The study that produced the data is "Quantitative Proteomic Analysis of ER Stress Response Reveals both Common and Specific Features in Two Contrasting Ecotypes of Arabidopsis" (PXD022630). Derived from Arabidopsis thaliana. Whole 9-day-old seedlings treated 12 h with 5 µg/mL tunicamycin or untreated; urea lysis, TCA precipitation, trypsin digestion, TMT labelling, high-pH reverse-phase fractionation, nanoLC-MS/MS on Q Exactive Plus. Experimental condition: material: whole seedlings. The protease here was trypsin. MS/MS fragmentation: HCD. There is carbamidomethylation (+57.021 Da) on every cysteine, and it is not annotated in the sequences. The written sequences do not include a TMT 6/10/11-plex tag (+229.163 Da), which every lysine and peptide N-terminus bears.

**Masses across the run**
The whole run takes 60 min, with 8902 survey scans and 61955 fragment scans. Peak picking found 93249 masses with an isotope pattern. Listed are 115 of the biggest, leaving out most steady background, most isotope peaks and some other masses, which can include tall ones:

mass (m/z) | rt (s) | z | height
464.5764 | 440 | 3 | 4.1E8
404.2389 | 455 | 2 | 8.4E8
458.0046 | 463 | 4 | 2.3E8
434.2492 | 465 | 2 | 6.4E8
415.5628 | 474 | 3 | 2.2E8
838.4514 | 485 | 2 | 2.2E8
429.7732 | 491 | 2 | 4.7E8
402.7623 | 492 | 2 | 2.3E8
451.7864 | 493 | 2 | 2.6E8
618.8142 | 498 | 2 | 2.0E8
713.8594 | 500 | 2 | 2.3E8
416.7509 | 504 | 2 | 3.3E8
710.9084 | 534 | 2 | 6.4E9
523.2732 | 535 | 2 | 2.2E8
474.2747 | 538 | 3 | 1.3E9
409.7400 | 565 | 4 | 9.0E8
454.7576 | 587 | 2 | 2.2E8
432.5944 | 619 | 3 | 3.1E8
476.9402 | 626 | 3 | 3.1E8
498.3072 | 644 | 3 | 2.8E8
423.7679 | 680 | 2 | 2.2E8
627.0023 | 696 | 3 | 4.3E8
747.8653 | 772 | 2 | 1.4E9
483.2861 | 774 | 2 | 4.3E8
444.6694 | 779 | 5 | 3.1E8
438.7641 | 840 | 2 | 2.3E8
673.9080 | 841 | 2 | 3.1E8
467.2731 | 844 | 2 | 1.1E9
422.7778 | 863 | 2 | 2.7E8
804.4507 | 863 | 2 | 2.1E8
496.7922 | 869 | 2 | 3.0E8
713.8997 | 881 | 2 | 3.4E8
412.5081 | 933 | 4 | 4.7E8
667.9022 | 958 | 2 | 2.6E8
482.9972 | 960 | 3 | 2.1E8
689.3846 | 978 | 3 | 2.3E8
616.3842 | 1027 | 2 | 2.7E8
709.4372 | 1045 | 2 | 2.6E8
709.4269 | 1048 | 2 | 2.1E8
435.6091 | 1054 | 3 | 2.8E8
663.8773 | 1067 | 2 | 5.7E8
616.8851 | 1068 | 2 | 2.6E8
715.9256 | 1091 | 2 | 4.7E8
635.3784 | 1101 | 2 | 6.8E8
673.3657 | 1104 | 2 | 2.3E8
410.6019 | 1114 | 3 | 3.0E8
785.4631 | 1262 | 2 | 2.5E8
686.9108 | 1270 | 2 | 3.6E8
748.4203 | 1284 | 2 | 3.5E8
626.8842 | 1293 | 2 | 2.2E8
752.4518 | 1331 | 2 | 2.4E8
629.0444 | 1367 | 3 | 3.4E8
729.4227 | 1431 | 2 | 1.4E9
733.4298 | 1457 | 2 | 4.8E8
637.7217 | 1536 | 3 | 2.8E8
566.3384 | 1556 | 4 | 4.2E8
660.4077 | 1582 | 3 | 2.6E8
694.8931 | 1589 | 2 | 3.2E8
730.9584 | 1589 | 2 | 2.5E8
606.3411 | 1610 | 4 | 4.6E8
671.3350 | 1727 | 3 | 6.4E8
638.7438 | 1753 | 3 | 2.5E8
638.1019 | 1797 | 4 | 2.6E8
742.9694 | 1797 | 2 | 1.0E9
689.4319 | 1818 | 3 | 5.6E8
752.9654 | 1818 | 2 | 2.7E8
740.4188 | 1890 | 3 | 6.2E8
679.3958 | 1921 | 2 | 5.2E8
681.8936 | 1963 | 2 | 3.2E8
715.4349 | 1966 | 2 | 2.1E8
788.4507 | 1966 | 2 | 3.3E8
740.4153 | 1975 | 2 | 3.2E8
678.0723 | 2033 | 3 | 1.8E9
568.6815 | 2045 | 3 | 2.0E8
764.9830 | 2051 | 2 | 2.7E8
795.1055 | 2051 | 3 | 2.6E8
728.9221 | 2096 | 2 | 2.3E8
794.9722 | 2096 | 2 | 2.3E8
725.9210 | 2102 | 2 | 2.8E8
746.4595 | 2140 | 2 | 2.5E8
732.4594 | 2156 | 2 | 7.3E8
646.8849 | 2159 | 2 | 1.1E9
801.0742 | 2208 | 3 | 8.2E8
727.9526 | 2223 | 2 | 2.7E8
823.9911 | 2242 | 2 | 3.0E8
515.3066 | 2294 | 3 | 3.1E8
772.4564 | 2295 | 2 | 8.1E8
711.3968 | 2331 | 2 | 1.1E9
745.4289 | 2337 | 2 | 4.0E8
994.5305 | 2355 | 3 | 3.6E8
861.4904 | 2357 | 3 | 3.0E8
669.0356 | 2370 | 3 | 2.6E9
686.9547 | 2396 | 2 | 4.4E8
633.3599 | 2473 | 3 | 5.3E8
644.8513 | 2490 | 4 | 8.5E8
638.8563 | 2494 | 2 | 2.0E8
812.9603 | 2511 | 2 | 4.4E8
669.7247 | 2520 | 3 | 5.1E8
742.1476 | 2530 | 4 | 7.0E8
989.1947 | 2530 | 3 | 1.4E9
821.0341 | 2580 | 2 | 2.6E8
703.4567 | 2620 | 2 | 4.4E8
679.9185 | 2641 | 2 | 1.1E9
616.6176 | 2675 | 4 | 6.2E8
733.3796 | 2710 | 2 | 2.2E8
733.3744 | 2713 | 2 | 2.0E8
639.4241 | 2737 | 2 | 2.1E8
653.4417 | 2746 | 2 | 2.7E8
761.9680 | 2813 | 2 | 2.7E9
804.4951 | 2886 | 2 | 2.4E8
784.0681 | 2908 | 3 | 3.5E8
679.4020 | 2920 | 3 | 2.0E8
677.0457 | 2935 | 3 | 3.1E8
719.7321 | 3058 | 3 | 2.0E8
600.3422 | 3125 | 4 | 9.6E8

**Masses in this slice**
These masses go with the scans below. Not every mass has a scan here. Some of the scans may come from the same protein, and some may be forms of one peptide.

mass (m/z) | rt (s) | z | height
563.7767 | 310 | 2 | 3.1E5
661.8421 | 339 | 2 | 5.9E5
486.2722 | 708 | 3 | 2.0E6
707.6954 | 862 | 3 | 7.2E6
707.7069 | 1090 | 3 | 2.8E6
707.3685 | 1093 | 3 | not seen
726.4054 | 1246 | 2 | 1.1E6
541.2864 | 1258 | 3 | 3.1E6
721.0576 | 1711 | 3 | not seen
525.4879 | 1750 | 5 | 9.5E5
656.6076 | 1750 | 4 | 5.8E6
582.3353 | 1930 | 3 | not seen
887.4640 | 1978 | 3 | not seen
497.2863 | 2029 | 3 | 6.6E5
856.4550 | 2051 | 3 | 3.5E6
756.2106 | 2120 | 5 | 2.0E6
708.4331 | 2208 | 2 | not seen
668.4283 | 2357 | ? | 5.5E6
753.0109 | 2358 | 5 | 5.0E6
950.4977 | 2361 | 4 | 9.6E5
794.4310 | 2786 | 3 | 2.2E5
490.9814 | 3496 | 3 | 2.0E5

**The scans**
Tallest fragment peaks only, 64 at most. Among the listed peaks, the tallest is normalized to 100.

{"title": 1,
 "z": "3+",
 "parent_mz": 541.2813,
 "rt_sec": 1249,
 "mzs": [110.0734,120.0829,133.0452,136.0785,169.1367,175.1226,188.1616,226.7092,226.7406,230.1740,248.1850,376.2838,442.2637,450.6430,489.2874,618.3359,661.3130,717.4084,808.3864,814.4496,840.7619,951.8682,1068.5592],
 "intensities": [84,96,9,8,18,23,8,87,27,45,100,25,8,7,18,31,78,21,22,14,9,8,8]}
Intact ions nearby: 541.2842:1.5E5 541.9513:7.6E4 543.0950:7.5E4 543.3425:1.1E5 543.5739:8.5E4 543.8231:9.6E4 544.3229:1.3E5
Call: GDSGDFPVEISNR
Conf.: 0.99
Peak labels:
mz,ion
120.08,F immonium
661.31,b5+
230.17,whole tag
618.34,y5+
175.12,y1+
808.39,b6+
717.41,y6+
489.29,y4+
814.45,y7+

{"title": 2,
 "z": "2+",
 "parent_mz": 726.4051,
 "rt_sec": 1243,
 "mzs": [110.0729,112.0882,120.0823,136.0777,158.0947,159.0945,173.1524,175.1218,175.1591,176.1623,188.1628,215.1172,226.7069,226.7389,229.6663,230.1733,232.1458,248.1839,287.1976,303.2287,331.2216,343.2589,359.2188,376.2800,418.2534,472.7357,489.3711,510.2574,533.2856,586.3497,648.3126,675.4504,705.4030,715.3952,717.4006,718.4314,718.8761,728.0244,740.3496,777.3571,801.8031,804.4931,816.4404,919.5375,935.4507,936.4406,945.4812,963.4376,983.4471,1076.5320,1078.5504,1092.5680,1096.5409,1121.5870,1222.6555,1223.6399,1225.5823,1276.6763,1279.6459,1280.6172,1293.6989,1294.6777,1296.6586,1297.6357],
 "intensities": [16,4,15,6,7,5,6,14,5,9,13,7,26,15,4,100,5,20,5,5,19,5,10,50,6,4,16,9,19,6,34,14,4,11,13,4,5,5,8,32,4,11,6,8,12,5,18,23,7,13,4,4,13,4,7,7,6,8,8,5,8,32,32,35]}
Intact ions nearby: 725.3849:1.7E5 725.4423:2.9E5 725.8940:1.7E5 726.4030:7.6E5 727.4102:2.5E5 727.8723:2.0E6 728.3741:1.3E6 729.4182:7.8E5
Call: TSDDEWIK
Conf.: 0.99
Peak labels:
mz,ion
230.17,whole tag
376.28,y1+
648.31,b4+
777.36,b5+
963.44,b6+
331.22,b1+
533.29,b3+
489.37,y2+
675.45,y3+
1076.53,b7+
717.40,precursor-H2O++
935.45,a6+
804.49,y4+
919.54,y5+
418.25,b2+
159.09,W immonium
936.44,a6+ M+1
303.23,a1+
1121.59,y7+

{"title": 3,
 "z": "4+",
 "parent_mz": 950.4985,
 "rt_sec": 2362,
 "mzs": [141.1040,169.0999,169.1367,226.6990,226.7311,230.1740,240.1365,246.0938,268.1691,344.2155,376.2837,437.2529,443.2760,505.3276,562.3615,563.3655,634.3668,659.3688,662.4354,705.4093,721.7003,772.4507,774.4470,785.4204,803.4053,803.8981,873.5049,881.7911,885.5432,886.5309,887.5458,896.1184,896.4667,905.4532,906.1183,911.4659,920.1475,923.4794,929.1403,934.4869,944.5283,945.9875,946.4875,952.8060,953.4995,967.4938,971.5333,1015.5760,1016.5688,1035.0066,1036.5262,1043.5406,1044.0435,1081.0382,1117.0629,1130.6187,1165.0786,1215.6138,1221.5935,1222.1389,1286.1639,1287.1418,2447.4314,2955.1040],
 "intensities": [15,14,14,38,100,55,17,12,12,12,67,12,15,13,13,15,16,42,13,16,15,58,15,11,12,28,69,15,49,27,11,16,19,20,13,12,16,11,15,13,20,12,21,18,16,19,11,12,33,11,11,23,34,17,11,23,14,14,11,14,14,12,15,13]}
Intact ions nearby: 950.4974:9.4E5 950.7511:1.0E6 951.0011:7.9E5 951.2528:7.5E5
Call: unknown

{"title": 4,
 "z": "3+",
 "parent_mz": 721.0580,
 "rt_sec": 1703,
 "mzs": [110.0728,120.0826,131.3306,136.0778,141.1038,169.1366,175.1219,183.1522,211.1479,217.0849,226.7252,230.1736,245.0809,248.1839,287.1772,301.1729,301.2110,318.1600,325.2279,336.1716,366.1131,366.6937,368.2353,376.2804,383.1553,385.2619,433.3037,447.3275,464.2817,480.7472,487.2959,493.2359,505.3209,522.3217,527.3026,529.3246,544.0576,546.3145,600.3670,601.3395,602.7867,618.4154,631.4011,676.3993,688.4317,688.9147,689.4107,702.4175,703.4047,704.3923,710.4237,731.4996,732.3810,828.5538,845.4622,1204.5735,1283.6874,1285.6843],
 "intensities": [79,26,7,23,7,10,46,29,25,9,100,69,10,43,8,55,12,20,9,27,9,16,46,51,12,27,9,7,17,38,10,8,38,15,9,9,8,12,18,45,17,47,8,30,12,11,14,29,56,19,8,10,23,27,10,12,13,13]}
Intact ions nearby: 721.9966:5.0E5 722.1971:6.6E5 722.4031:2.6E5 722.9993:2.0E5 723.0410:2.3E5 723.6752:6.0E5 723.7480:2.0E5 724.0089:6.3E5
Call: AYHMIDEDEPLLEK
Conf.: 0.99
Peak labels:
mz,ion
110.07,H immonium
230.17,whole tag
301.17,b3++
376.28,y1+
618.42,y3+
601.34,b3+
480.75,b6++
505.32,y2+
828.55,y5+
136.08,Y immonium
732.38,b4+
704.39,a4+
464.28,b2+
602.79,b8++
366.69,b4++
1204.57,b8+
301.21,b1+
731.50,y4+
845.46,b5+

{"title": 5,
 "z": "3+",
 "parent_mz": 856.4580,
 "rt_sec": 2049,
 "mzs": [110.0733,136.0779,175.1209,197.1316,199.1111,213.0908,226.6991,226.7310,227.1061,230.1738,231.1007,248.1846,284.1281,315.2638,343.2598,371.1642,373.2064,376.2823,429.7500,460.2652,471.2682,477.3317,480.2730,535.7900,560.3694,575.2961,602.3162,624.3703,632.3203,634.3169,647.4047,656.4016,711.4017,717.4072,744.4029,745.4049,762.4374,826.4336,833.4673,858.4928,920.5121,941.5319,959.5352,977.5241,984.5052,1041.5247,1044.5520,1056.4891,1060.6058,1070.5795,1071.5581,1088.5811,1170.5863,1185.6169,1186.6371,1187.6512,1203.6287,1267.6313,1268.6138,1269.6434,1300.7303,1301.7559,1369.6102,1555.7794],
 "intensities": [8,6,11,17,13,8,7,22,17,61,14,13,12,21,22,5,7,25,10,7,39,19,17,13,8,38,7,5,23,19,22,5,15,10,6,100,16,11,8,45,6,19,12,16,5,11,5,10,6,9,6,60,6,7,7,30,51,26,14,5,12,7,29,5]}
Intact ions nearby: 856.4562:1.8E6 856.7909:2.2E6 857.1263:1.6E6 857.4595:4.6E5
Call: ETN[+0.9840]GLITEVLPEGSADSM[+15.9949]TK
Conf.: 0.99
Peak labels:
mz,ion
745.40,b5+
230.17,whole tag
1088.58,b8+
1203.63,y10-CH4SO+
858.49,b6+
575.30,b3+
1187.65,b9+
1267.63,y10+
376.28,y1+
632.32,b4+
647.40,y4-CH4SO+
477.33,y2+
941.53,b7-H2O+
634.32,y10++
227.11,int. PE
977.52,y8-CH4SO+
762.44,y5-CH4SO+
711.40,y4+
1268.61,y10+ M+1
231.10,int. TE
199.11,int. PE-CO
1300.73,b10+
959.54,b7+
284.13,int. PEG
826.43,y5+
1041.52,y8+
717.41,a5+
1070.58,b8-H2O+
213.09,int. TE-H2O
833.47,y6-CH4SO+
560.37,y3-CH4SO+
602.32,y10-CH4SO++
460.27,b2+
920.51,y7-CH4SO+
1071.56,b8-NH3+
624.37,y3+
371.16,int. PEGS
984.51,y7+

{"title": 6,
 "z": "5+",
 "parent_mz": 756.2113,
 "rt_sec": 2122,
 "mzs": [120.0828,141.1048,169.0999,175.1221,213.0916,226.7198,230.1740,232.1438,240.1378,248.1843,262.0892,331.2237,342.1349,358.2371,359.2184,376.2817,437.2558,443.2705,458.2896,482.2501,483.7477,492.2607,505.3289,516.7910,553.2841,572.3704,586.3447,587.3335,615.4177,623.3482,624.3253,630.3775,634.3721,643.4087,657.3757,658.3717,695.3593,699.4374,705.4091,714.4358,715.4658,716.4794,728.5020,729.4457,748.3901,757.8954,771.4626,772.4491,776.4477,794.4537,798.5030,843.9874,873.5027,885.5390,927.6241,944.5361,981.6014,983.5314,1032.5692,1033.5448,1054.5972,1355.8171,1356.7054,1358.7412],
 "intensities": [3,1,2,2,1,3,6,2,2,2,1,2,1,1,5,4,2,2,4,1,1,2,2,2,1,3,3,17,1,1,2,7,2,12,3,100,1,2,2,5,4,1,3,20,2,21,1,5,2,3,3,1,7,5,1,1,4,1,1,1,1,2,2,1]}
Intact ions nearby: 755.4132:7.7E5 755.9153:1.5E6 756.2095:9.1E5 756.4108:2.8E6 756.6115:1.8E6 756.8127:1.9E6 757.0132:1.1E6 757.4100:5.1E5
Call: NVTDLIM[+15.9949]NVGAGGGGGAPVAAAAPAAGGGAAAAPAAEEK
Conf.: 0.90
Peak labels:
mz,ion
873.50,y6+
230.17,whole tag
772.45,b5+
885.54,b6+
376.28,y1+
705.41,y4+
505.33,y2+
634.37,y3+
437.26,y6++
776.45,y5+
944.54,y7+
1032.57,b7+

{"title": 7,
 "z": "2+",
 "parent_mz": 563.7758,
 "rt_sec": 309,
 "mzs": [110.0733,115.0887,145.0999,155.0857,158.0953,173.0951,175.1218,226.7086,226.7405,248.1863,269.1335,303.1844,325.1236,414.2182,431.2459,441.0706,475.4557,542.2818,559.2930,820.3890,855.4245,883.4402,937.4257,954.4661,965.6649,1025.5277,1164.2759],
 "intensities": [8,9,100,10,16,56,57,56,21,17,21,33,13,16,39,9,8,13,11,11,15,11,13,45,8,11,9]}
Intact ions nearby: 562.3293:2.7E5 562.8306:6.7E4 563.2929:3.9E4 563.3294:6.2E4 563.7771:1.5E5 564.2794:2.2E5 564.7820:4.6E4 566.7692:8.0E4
Call: no confident match

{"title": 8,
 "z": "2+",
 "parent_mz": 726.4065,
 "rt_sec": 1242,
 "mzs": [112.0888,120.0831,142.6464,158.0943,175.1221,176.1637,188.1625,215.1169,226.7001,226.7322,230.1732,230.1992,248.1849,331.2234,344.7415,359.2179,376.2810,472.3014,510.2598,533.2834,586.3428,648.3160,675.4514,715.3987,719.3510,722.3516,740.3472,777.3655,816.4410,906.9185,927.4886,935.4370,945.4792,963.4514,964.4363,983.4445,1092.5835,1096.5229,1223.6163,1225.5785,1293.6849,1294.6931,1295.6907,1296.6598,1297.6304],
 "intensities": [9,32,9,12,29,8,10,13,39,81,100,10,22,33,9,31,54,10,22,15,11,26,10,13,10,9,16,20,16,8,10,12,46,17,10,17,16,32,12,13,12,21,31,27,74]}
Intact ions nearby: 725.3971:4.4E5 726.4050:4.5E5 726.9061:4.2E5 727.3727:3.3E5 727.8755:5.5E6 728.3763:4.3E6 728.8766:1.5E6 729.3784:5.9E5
Same precursor as scan 2 and at about the same time. The peaks in common include that scan's b1+, b3+, b4+, b5+, b6+, y1+ and y3+.
Call: TSDDEWIK
Conf.: 0.99
Peak labels:
mz,ion
230.17,whole tag
376.28,y1+
331.22,b1+
648.32,b4+
777.37,b5+
963.45,b6+
533.28,b3+
935.44,a6+
675.45,y3+

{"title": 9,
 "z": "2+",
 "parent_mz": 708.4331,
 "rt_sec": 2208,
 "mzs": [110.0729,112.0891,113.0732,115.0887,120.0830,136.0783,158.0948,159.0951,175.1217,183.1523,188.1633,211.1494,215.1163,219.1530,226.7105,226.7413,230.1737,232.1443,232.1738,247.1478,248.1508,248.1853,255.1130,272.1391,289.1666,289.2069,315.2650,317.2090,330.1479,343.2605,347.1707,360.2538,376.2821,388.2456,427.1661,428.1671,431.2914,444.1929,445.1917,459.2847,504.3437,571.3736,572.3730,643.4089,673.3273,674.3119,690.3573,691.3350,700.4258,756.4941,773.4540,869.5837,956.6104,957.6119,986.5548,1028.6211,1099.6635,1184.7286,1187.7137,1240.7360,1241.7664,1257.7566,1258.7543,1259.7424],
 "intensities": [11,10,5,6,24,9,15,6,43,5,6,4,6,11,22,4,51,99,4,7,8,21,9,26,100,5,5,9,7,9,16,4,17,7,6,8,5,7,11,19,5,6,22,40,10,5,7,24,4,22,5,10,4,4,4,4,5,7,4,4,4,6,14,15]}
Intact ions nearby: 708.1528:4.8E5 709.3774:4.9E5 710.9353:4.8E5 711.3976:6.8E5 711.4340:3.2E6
Call: SAALAILSLN[+0.9840]GR
Conf.: 0.99
Peak labels:
mz,ion
232.14,y2+
230.17,whole tag
175.12,y1+
643.41,b5+
572.37,b4+
756.49,b6+
459.28,b3+
347.17,y3+
158.09,y1-NH3+
112.09,R-NH3 immonium
869.58,b7+
317.21,b1+
1184.73,b10+
388.25,b2+
330.15,y3-NH3+
215.12,y2-NH3+
431.29,a3+
773.45,y7+
1099.66,y11+
289.21,a1+
957.61,b8+ M+1
360.25,a2+
956.61,b8+
1241.77,b11+
1028.62,y10+

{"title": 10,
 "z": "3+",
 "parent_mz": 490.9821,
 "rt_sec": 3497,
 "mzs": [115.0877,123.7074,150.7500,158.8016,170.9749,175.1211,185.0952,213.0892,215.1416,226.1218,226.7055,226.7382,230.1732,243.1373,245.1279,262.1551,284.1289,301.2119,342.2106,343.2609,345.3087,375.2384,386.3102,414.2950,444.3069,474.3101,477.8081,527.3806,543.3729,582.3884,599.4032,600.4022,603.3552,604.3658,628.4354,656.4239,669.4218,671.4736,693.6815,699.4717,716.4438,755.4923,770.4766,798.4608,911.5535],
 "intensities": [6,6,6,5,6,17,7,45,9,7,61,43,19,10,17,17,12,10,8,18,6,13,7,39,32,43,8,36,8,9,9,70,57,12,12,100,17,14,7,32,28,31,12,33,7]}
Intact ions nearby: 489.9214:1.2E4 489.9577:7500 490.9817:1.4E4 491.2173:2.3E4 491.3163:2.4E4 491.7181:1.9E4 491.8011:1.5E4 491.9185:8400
Call: ALIEVLEVLSR
Conf.: 0.99
Peak labels:
mz,ion
656.42,b4+
603.36,y5+
474.31,y4+
414.30,b2+
527.38,b3+
755.49,b5+
716.44,y6+
230.17,whole tag
175.12,y1+
262.16,y2+
245.13,y2-NH3+
375.24,y3+
604.37,y5+ M+1
628.44,a4+
243.14,int. IE
301.21,b1+
215.14,int. IE-CO
342.21,int. IEV
386.31,a2+

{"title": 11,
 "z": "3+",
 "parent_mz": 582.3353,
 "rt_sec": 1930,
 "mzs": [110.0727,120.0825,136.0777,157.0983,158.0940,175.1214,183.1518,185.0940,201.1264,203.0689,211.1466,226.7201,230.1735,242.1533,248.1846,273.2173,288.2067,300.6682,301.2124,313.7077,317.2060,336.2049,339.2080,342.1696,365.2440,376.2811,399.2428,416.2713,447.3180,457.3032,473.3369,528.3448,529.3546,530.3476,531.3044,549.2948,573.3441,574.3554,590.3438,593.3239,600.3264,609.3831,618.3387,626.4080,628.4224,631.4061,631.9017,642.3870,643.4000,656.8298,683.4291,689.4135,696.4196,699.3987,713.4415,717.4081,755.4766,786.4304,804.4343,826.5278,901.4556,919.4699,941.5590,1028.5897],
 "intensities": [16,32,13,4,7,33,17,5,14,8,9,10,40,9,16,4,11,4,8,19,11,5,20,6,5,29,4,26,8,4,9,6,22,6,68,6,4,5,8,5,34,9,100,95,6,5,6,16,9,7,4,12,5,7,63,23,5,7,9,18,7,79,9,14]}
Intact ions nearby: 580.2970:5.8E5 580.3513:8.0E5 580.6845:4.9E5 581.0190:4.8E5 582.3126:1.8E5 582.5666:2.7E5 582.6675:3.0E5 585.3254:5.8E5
Call: SVDSVSDLSPLQIR
Conf.: 0.99
Peak labels:
mz,ion
618.34,b4+
626.41,y5+
919.47,b7+
531.30,b3+
713.44,y6+
230.17,whole tag
600.33,b4-H2O+
175.12,y1+
717.41,b5+
529.35,y4+
339.21,int. PLQ
313.71,y5++
826.53,y7+
183.15,int. PL-CO
201.13,int. LS
1028.59,y9+
689.41,a5+
288.21,y2+
317.21,b1+
211.15,int. PL
609.38,y5-NH3+
242.15,int. LQ
804.43,b6+
941.56,y8+
203.07,int. DS
590.34,a4+
901.46,b7-H2O+
158.09,y1-NH3+
699.40,b5-H2O+
786.43,b6-H2O+
185.09,int. SP
696.42,y6-NH3+
157.10,int. SP-CO
399.24,y3-NH3+

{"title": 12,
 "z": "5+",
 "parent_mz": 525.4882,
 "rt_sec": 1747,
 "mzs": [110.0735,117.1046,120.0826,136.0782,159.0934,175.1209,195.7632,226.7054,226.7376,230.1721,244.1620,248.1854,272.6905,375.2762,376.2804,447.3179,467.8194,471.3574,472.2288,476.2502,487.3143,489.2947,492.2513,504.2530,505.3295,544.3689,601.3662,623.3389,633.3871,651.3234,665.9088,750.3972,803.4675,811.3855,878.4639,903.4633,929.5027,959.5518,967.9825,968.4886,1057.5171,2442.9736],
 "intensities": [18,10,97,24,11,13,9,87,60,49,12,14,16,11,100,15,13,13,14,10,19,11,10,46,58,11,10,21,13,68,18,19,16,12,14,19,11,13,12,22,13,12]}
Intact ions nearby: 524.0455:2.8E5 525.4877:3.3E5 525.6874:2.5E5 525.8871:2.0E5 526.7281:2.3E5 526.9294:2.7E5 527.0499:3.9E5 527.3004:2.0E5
Call: GCGFVQFVNRPNAEEALEK
Conf.: 0.90
Peak labels:
mz,ion
376.28,y1+
120.08,F immonium
651.32,b4+
505.33,y2+
230.17,whole tag
504.25,b3+
968.49,b15++ M+1
750.40,b5+
487.31,y2-H2O+
903.46,b14++
878.46,b6+
244.16,y2-H2O++
967.98,b15++
476.25,a3+

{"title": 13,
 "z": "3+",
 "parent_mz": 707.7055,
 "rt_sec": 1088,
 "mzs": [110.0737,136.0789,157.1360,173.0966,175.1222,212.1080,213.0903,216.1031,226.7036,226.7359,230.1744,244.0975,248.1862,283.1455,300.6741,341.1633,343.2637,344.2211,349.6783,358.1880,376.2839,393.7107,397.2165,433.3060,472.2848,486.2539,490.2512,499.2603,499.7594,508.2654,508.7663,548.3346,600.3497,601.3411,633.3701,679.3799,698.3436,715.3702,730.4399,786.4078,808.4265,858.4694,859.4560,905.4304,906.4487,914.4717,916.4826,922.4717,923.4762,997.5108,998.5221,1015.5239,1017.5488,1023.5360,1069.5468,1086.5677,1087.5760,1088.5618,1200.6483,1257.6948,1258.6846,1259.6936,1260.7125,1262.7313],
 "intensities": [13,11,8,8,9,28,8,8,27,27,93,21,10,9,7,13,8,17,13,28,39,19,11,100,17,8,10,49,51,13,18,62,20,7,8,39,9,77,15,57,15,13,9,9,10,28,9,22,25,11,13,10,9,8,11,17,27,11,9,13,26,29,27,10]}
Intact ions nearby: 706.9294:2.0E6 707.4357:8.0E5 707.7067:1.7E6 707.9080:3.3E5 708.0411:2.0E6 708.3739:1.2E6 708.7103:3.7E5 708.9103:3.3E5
Call: NQQDAQTAINEMN[+0.9840]GK
Conf.: 0.99
Peak labels:
mz,ion
433.31,y2+
230.17,whole tag
715.37,b4+
548.33,y3+
786.41,b5+
376.28,y1+
679.38,y4+
914.47,b6+
923.48,y6+ M+1
922.47,y6+
244.10,int. QD
600.35,b3+
472.28,b2+
1086.57,b8+
344.22,b1+
808.43,y5+
998.52,b7-H2O+ M+1
997.51,b7-H2O+
1069.55,b8-NH3+
1015.52,b7+
906.45,y6-NH3+ M+1
698.34,b4-NH3+
905.43,y6-NH3+
1017.55,y7-H2O+
216.10,int. QD-CO
173.10,int. TA

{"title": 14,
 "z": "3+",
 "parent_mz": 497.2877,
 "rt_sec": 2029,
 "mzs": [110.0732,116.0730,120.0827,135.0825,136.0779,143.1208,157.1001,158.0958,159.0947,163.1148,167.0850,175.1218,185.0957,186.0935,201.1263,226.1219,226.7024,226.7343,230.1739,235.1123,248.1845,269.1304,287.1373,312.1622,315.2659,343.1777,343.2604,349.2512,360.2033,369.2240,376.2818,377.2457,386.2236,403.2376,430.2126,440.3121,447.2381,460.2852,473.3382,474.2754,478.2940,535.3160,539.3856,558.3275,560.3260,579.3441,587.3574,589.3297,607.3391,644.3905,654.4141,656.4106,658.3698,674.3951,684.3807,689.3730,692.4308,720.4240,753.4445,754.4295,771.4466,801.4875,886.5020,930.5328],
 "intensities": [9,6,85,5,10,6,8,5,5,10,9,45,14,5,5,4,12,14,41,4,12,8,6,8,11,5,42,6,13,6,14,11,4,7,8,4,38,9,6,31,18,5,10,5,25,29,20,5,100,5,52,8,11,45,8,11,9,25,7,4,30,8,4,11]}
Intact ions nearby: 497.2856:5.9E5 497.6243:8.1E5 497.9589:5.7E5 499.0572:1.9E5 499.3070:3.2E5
Call: LPVDFEISGQR
Conf.: 0.99
Peak labels:
mz,ion
120.08,F immonium
654.41,b4+
175.12,y1+
343.26,b1+
230.17,whole tag
447.24,y4+
560.33,y5+
360.20,y3+
930.53,b6+
315.27,a1+
689.37,y6+
539.39,b3+
801.49,b5+
430.21,y4-NH3+
312.16,int. PVD
158.10,y1-NH3+
343.18,y3-NH3+
440.31,b2+
Likely interfering peptide: FTELPSIAVER, charge 3, m/z 497.63; its peaks: y3+ 403.24, y4+ 474.28, b2+ 478.29, y5+ 587.36, b3+ 607.34, y6+ 674.40, b4+ 720.42, y7+ 771.45

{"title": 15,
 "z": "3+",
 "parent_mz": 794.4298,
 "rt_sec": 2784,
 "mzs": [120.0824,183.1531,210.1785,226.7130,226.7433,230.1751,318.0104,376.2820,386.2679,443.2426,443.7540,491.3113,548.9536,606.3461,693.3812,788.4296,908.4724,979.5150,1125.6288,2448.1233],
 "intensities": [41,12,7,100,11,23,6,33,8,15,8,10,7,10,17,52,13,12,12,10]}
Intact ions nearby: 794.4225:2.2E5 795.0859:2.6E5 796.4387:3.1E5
Call: GVTWDPIGSFIASQSDDK
Conf.: 0.90
Peak labels:
mz,ion
788.43,b5+
120.08,F immonium
376.28,y1+
230.18,whole tag
693.38,y4+
908.47,y6+
979.52,y7+
606.35,y3+
491.31,y2+
386.27,b2+

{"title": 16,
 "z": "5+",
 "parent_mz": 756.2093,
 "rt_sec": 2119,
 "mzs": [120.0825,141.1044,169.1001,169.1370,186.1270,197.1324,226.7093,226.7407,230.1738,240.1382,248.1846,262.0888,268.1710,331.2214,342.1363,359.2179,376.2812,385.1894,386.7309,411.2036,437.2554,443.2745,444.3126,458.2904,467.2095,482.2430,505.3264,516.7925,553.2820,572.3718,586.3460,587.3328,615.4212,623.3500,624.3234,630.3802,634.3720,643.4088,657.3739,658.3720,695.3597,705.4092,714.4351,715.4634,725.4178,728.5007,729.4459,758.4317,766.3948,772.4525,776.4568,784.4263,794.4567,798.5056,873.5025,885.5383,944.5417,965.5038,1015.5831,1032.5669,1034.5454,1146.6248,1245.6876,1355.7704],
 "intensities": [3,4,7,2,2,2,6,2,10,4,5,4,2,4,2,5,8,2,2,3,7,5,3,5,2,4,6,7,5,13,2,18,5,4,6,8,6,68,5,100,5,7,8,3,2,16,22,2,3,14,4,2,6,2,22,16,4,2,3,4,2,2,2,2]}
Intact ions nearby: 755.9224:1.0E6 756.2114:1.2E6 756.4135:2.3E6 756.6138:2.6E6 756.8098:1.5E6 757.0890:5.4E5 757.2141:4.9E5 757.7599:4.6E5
Same precursor as scan 6 and at about the same time. Shared peaks include that scan's y1+, y2+, y3+, y4+, y5+, y6+, y6++ and y7+.
Call: NVTDLIM[+15.9949]NVGAGGGGGAPVAAAAPAAGGGAAAAPAAEEK
Conf.: 0.90
Peak labels:
mz,ion
873.50,y6+
885.54,b6+
772.45,b5+
230.17,whole tag
376.28,y1+
437.26,y6++
705.41,y4+
505.33,y2+
634.37,y3+
240.14,int. AAP
944.54,y7+
1032.57,b7+
776.46,y5+
1015.58,y8+
411.20,int. PAAGGG
268.17,int. APV
1146.62,b8+
1245.69,b9+
758.43,y5-H2O+
784.43,y16++

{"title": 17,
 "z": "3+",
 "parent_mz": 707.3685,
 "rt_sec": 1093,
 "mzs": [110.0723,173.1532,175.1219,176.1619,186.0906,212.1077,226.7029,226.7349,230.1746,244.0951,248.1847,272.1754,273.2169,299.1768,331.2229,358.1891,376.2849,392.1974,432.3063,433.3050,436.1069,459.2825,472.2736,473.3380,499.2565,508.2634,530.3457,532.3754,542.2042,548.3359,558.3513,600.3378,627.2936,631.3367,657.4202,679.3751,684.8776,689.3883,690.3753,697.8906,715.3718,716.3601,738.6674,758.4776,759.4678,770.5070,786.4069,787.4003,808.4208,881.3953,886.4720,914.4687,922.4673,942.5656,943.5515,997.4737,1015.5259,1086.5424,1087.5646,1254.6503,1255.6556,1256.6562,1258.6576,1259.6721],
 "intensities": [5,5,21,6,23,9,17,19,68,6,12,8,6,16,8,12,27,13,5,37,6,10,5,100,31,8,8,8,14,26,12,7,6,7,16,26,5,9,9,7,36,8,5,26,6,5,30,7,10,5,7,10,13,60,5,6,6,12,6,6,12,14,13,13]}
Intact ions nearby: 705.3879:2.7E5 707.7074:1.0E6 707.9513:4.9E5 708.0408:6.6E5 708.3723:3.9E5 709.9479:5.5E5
Compared with scan 13, the neutral mass is about 1.01 Da lighter. The peaks in common include that scan's b2+, b3+, b4+, b5+, b6+, b7+, y1+ and y2+.
Call: NQQDAQTAINEMNGK
Conf.: 0.99
Peak labels:
mz,ion
230.17,whole tag
433.31,y2+
715.37,b4+
786.41,b5+
376.28,y1+
1086.54,b8+
914.47,b6+
787.40,b5+ M+1
600.34,b3+
886.47,a6+
1087.56,y8-H2O+
1015.53,b7+
472.27,b2+
Likely interfering peptide: TQVVIGDPK, charge 2, m/z 707.95; its peaks: b2+ 459.28, y2+ 473.34, b3+ 558.35, b4+ 657.42, y5+ 758.48, b5+ 770.51, b7+ 942.57

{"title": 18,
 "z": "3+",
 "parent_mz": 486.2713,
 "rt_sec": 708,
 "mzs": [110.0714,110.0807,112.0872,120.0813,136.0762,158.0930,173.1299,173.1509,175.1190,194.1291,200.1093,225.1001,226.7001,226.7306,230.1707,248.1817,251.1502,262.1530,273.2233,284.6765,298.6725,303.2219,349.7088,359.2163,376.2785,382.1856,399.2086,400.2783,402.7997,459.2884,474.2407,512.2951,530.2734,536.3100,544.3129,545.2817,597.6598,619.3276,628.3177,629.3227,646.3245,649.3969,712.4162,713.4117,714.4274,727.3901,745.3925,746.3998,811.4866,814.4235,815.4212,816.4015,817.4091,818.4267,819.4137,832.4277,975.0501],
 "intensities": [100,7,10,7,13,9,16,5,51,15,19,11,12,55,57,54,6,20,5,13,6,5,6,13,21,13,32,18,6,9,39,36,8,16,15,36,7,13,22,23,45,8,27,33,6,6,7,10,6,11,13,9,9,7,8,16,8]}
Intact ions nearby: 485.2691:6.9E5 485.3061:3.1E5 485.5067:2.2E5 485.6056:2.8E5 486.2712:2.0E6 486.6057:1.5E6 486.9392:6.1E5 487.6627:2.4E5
Call: EDATVSIIHSR
Conf.: 0.90
Peak labels:
mz,ion
110.07,H immonium
230.17,whole tag
175.12,y1+
646.32,b4+
474.24,b2+
545.28,b3+
512.30,y4+
399.21,y3+
712.42,y6+
628.32,b4-H2O+
262.15,y2+
200.11,y3++
832.43,b6+
359.22,b1+
382.19,y3-NH3+
814.42,b6-H2O+
225.10,int. HS
112.09,R-NH3 immonium
158.09,y1-NH3+
745.39,b5+
811.49,y7+
251.15,int. IH
727.39,b5-H2O+

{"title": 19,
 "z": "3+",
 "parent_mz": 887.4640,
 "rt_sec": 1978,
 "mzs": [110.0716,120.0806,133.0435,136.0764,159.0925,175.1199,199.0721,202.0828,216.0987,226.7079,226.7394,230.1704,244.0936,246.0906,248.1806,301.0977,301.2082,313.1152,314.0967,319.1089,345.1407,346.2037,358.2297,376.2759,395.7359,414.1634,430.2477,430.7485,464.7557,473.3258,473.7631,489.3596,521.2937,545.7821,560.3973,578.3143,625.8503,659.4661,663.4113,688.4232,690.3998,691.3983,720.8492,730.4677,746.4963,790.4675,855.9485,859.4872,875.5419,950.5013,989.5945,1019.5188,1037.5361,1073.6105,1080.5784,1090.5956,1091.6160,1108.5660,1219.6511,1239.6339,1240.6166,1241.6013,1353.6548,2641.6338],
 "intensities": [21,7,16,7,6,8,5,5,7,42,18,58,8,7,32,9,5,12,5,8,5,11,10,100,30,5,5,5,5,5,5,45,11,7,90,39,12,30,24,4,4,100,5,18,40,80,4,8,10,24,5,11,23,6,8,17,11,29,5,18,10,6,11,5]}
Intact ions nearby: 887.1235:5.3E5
Call: GAYGIVCSAMNSETNESVAIK as its M+1 isotope
Conf.: 0.65
Other candidates: GAYGIVCSAMNSETN[+0.9840]ESVAIK (confidence 0.30)
A deamidated peptide is hard to tell from a heavier isotope of the unmodified one.
Peak labels (best match):
mz,ion
691.40,b5+
376.28,y1+
560.40,y3+
790.47,b6+
230.17,whole tag
489.36,y2+
746.50,y5+
578.31,b4+
659.47,y4+
1108.57,b9+
663.41,a5+
950.50,b7+
1037.54,b8+
133.04,C(cam) immonium
521.29,b3+
1353.65,b11+
1019.52,b8-H2O+
358.23,b2+
875.54,y6+
301.10,int. CSA-H2O
319.11,int. CSA
1080.58,a9+
244.09,int. NE
216.10,int. TN
136.08,Y immonium
246.09,int. MN
1073.61,y8-NH3+
989.59,y7+
202.08,int. NS
345.14,int. ETN

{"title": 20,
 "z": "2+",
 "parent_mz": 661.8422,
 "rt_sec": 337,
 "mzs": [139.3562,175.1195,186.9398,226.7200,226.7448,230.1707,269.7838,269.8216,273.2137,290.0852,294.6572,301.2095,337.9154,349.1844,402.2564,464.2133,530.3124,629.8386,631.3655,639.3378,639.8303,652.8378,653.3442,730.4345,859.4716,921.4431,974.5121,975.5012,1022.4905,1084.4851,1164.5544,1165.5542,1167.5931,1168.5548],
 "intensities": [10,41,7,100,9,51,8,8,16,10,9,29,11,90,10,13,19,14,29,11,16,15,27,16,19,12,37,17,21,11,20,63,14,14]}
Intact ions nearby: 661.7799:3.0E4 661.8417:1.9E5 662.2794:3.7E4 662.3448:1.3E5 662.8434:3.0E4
Call: ATQTVEDSSR
Conf.: 0.90
Peak labels:
mz,ion
349.18,y3+
230.17,whole tag
175.12,y1+
974.51,b7+
631.37,b4+
301.21,b1+
653.34,precursor-NH3++
1022.49,y9+
859.47,b6+
530.31,b3+
975.50,b7+ M+1
730.43,b5+
273.21,a1+
652.84,precursor-H2O++
464.21,y4+
921.44,y8+
402.26,b2+

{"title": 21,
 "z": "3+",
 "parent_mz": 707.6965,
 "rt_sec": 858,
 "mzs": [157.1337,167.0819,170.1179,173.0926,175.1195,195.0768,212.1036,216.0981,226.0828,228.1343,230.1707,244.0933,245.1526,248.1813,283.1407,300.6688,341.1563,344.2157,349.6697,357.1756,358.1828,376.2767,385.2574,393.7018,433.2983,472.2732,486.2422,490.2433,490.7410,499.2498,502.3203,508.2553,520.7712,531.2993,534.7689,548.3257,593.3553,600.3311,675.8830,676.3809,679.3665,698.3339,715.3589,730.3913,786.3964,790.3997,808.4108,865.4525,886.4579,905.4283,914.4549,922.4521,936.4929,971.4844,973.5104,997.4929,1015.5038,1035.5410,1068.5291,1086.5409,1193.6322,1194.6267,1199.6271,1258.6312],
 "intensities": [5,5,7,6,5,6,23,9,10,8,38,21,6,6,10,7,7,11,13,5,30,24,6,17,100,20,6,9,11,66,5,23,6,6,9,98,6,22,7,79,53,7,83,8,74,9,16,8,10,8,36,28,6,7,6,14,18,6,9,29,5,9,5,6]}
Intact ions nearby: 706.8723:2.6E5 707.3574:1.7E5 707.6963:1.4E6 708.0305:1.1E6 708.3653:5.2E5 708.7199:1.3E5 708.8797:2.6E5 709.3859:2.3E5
Same precursor as scan 13, but 4 min earlier. Recurring here: scan 13's b6+, b7+, y1+, y2+, y3+, y4+, y5+ and y6+.
Call: NQQDAQTAINEMN[+0.9840]GK
Conf.: 0.90
Peak labels:
mz,ion
433.30,y2+
548.33,y3+
715.36,b4+
786.40,b5+
679.37,y4+
230.17,whole tag
914.45,b6+
1086.54,b8+
922.45,y6+
376.28,y1+
600.33,b3+
244.09,int. QD
472.27,b2+
1015.50,b7+
808.41,y5+
997.49,b7-H2O+
344.22,b1+
886.46,a6+
1068.53,b8-H2O+
790.40,y5-H2O+
216.10,int. QD-CO
228.13,int. IN
905.43,y6-NH3+
698.33,b4-NH3+
531.30,y3-NH3+
1035.54,y7+
173.09,int. TA
1199.63,b9+
357.18,int. INE

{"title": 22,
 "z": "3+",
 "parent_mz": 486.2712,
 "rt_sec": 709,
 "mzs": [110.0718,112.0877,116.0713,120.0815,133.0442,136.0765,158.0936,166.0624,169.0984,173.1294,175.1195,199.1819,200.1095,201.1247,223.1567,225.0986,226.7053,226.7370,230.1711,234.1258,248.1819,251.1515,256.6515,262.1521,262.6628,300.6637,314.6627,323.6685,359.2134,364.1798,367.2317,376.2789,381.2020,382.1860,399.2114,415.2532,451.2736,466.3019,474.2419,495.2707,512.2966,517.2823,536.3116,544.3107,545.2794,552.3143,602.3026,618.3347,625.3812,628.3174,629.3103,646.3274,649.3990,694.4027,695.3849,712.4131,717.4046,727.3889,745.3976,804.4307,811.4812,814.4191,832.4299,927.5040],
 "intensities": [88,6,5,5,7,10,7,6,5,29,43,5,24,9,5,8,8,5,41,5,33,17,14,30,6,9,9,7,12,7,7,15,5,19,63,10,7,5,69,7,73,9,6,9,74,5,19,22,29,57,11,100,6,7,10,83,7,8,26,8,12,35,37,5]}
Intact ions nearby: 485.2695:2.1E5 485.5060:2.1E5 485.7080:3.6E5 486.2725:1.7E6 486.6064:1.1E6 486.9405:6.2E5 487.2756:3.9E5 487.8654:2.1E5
The same precursor as scan 18 and at about the same time. Recurring here: scan 18's b6+, y1+, y2+, y3+, y3++, y4+, y6+ and y7+.
Call: EDATVSIIHSR
Conf.: 0.90
Peak labels:
mz,ion
646.33,b4+
110.07,H immonium
712.41,y6+
545.28,b3+
512.30,y4+
474.24,b2+
399.21,y3+
628.32,b4-H2O+
175.12,y1+
230.17,whole tag
832.43,b6+
814.42,b6-H2O+
262.15,y2+
625.38,y5+
173.13,int. TV-CO
745.40,b5+
200.11,y3++
618.33,a4+
382.19,y3-NH3+
251.15,int. IH
256.65,y4++
359.21,b1+
811.48,y7+
629.31,b4-H2O+ M+1
695.38,y6-NH3+
201.12,int. TV
517.28,a3+
225.10,int. HS
727.39,b5-H2O+
804.43,a6+
717.40,a5+
451.27,int. SIIH
495.27,y4-NH3+
694.40,y6-H2O+
158.09,y1-NH3+
112.09,R-NH3 immonium
381.20,y3-H2O+
927.50,b7-H2O+
223.16,int. IH-CO

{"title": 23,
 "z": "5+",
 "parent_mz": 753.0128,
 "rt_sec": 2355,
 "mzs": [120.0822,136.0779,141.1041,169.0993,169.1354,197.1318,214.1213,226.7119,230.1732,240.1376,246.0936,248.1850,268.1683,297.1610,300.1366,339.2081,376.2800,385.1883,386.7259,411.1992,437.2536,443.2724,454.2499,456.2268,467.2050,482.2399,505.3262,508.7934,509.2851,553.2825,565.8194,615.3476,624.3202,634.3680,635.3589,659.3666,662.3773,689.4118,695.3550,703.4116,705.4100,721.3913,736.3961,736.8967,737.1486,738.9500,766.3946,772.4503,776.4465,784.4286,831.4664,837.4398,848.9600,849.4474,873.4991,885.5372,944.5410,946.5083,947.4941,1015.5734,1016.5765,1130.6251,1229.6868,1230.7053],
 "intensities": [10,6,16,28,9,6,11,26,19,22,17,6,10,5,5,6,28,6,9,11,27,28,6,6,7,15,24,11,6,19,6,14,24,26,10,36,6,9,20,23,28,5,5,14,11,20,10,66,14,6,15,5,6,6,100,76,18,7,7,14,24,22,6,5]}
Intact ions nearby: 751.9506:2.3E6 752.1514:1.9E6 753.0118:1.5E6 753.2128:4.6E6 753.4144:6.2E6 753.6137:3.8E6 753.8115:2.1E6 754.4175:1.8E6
Compared with scan 16, the neutral mass is about 15.98 Da lighter. The peaks in common include that scan's y3+, y4+, y5+, y6+, y6++, y7+, y8+ and y16++. Moved by the same mass: scan 16's b7+ to 1016.58, b8+ to 1130.63, b9+ to 1229.69.
Call: NVTDLIMNVGAGGGGGAPVAAAAPAAGGGAAAAPAAEEK
Conf.: 0.90
Peak labels:
mz,ion
873.50,y6+
885.54,b6+
772.45,b5+
659.37,b4+
705.41,y4+
376.28,y1+
169.10,int. AP
437.25,y6++
634.37,y3+
1016.58,b7+
505.33,y2+
240.14,int. AAP
1130.63,b8+
230.17,whole tag
944.54,y7+
246.09,int. MN
141.10,int. AP-CO
776.45,y5+
1015.57,y8+
411.20,int. PAAGGG
214.12,int. NV
268.17,int. APV
169.14,int. PV-CO
784.43,y16++
1229.69,b9+
339.21,int. APVA
197.13,int. PV
297.16,int. PAAG
1230.71,b9+ M+1

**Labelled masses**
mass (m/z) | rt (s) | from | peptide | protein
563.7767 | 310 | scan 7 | no label | -
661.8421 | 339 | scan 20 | ATQTVEDSSR | psbH
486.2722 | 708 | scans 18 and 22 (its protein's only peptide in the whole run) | EDATVSIIHSR | FOLD4 (or a close relative) (rests on one peptide)
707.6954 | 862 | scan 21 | NQQDAQTAINEMN[+0.9840]GK | UBP1C (or a close relative)
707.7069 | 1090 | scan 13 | NQQDAQTAINEMN[+0.9840]GK | UBP1C (or a close relative)
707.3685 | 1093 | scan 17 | NQQDAQTAINEMNGK | UBP1C (or a close relative)
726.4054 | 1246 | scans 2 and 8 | TSDDEWIK | CXE20
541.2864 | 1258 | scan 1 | GDSGDFPVEISNR | HIRA
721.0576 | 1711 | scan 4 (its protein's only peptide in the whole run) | AYHMIDEDEPLLEK | NAP1;3 (rests on one peptide)
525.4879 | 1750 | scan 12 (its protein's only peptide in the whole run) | GCGFVQFVNRPNAEEALEK | RBP47C' (or a close relative) (rests on one peptide)
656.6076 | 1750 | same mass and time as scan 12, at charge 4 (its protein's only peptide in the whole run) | GCGFVQFVNRPNAEEALEK | RBP47C' (or a close relative) (rests on one peptide)
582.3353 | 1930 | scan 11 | SVDSVSDLSPLQIR | CXE20
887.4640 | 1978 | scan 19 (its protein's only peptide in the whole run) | GAYGIVCSAMNSETNESVAIK as its M+1 isotope (uncertain) | MPK6 (rests on one peptide)
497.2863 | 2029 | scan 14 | LPVDFEISGQR | CALS10
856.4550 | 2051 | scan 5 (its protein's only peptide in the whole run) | ETN[+0.9840]GLITEVLPEGSADSM[+15.9949]TK | At1g47710 (rests on one peptide)
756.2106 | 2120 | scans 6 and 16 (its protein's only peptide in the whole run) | NVTDLIM[+15.9949]NVGAGGGGGAPVAAAAPAAGGGAAAAPAAEEK | RPP1A (rests on one peptide)
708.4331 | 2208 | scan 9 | SAALAILSLN[+0.9840]GR | UBP1C
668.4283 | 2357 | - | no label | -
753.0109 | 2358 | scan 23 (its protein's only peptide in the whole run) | NVTDLIMNVGAGGGGGAPVAAAAPAAGGGAAAAPAAEEK | RPP1A (rests on one peptide)
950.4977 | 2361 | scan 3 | no label | -
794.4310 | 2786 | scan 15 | GVTWDPIGSFIASQSDDK | HIRA
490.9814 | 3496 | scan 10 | ALIEVLEVLSR | CALS10

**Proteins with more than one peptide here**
- Scans 1 and 15: 2 peptides of Protein HIRA (HIRA, Q9LXN4). These scans cover residues 172-189 and 521-533 of its 1024 residues.
- Scans 2, 8 and 11: 2 peptides of Carboxylesterase 20 (CXE20, Q9LVB8). These scans cover residues 145-152 and 179-192 of its 327 residues.
- Scans 9, 13, 17 and 21: 2 peptides of Oligouridylate-binding protein 1C (UBP1C, Q9LJH8). These scans cover residues 108-119 and 194-208 of its 427 residues. 1 of the peptides could also come from a close relative.
- Scans 10 and 14: 2 peptides of Callose synthase 10 (CALS10, Q9SJM0). These scans cover residues 171-181 and 249-259 of its 1904 residues.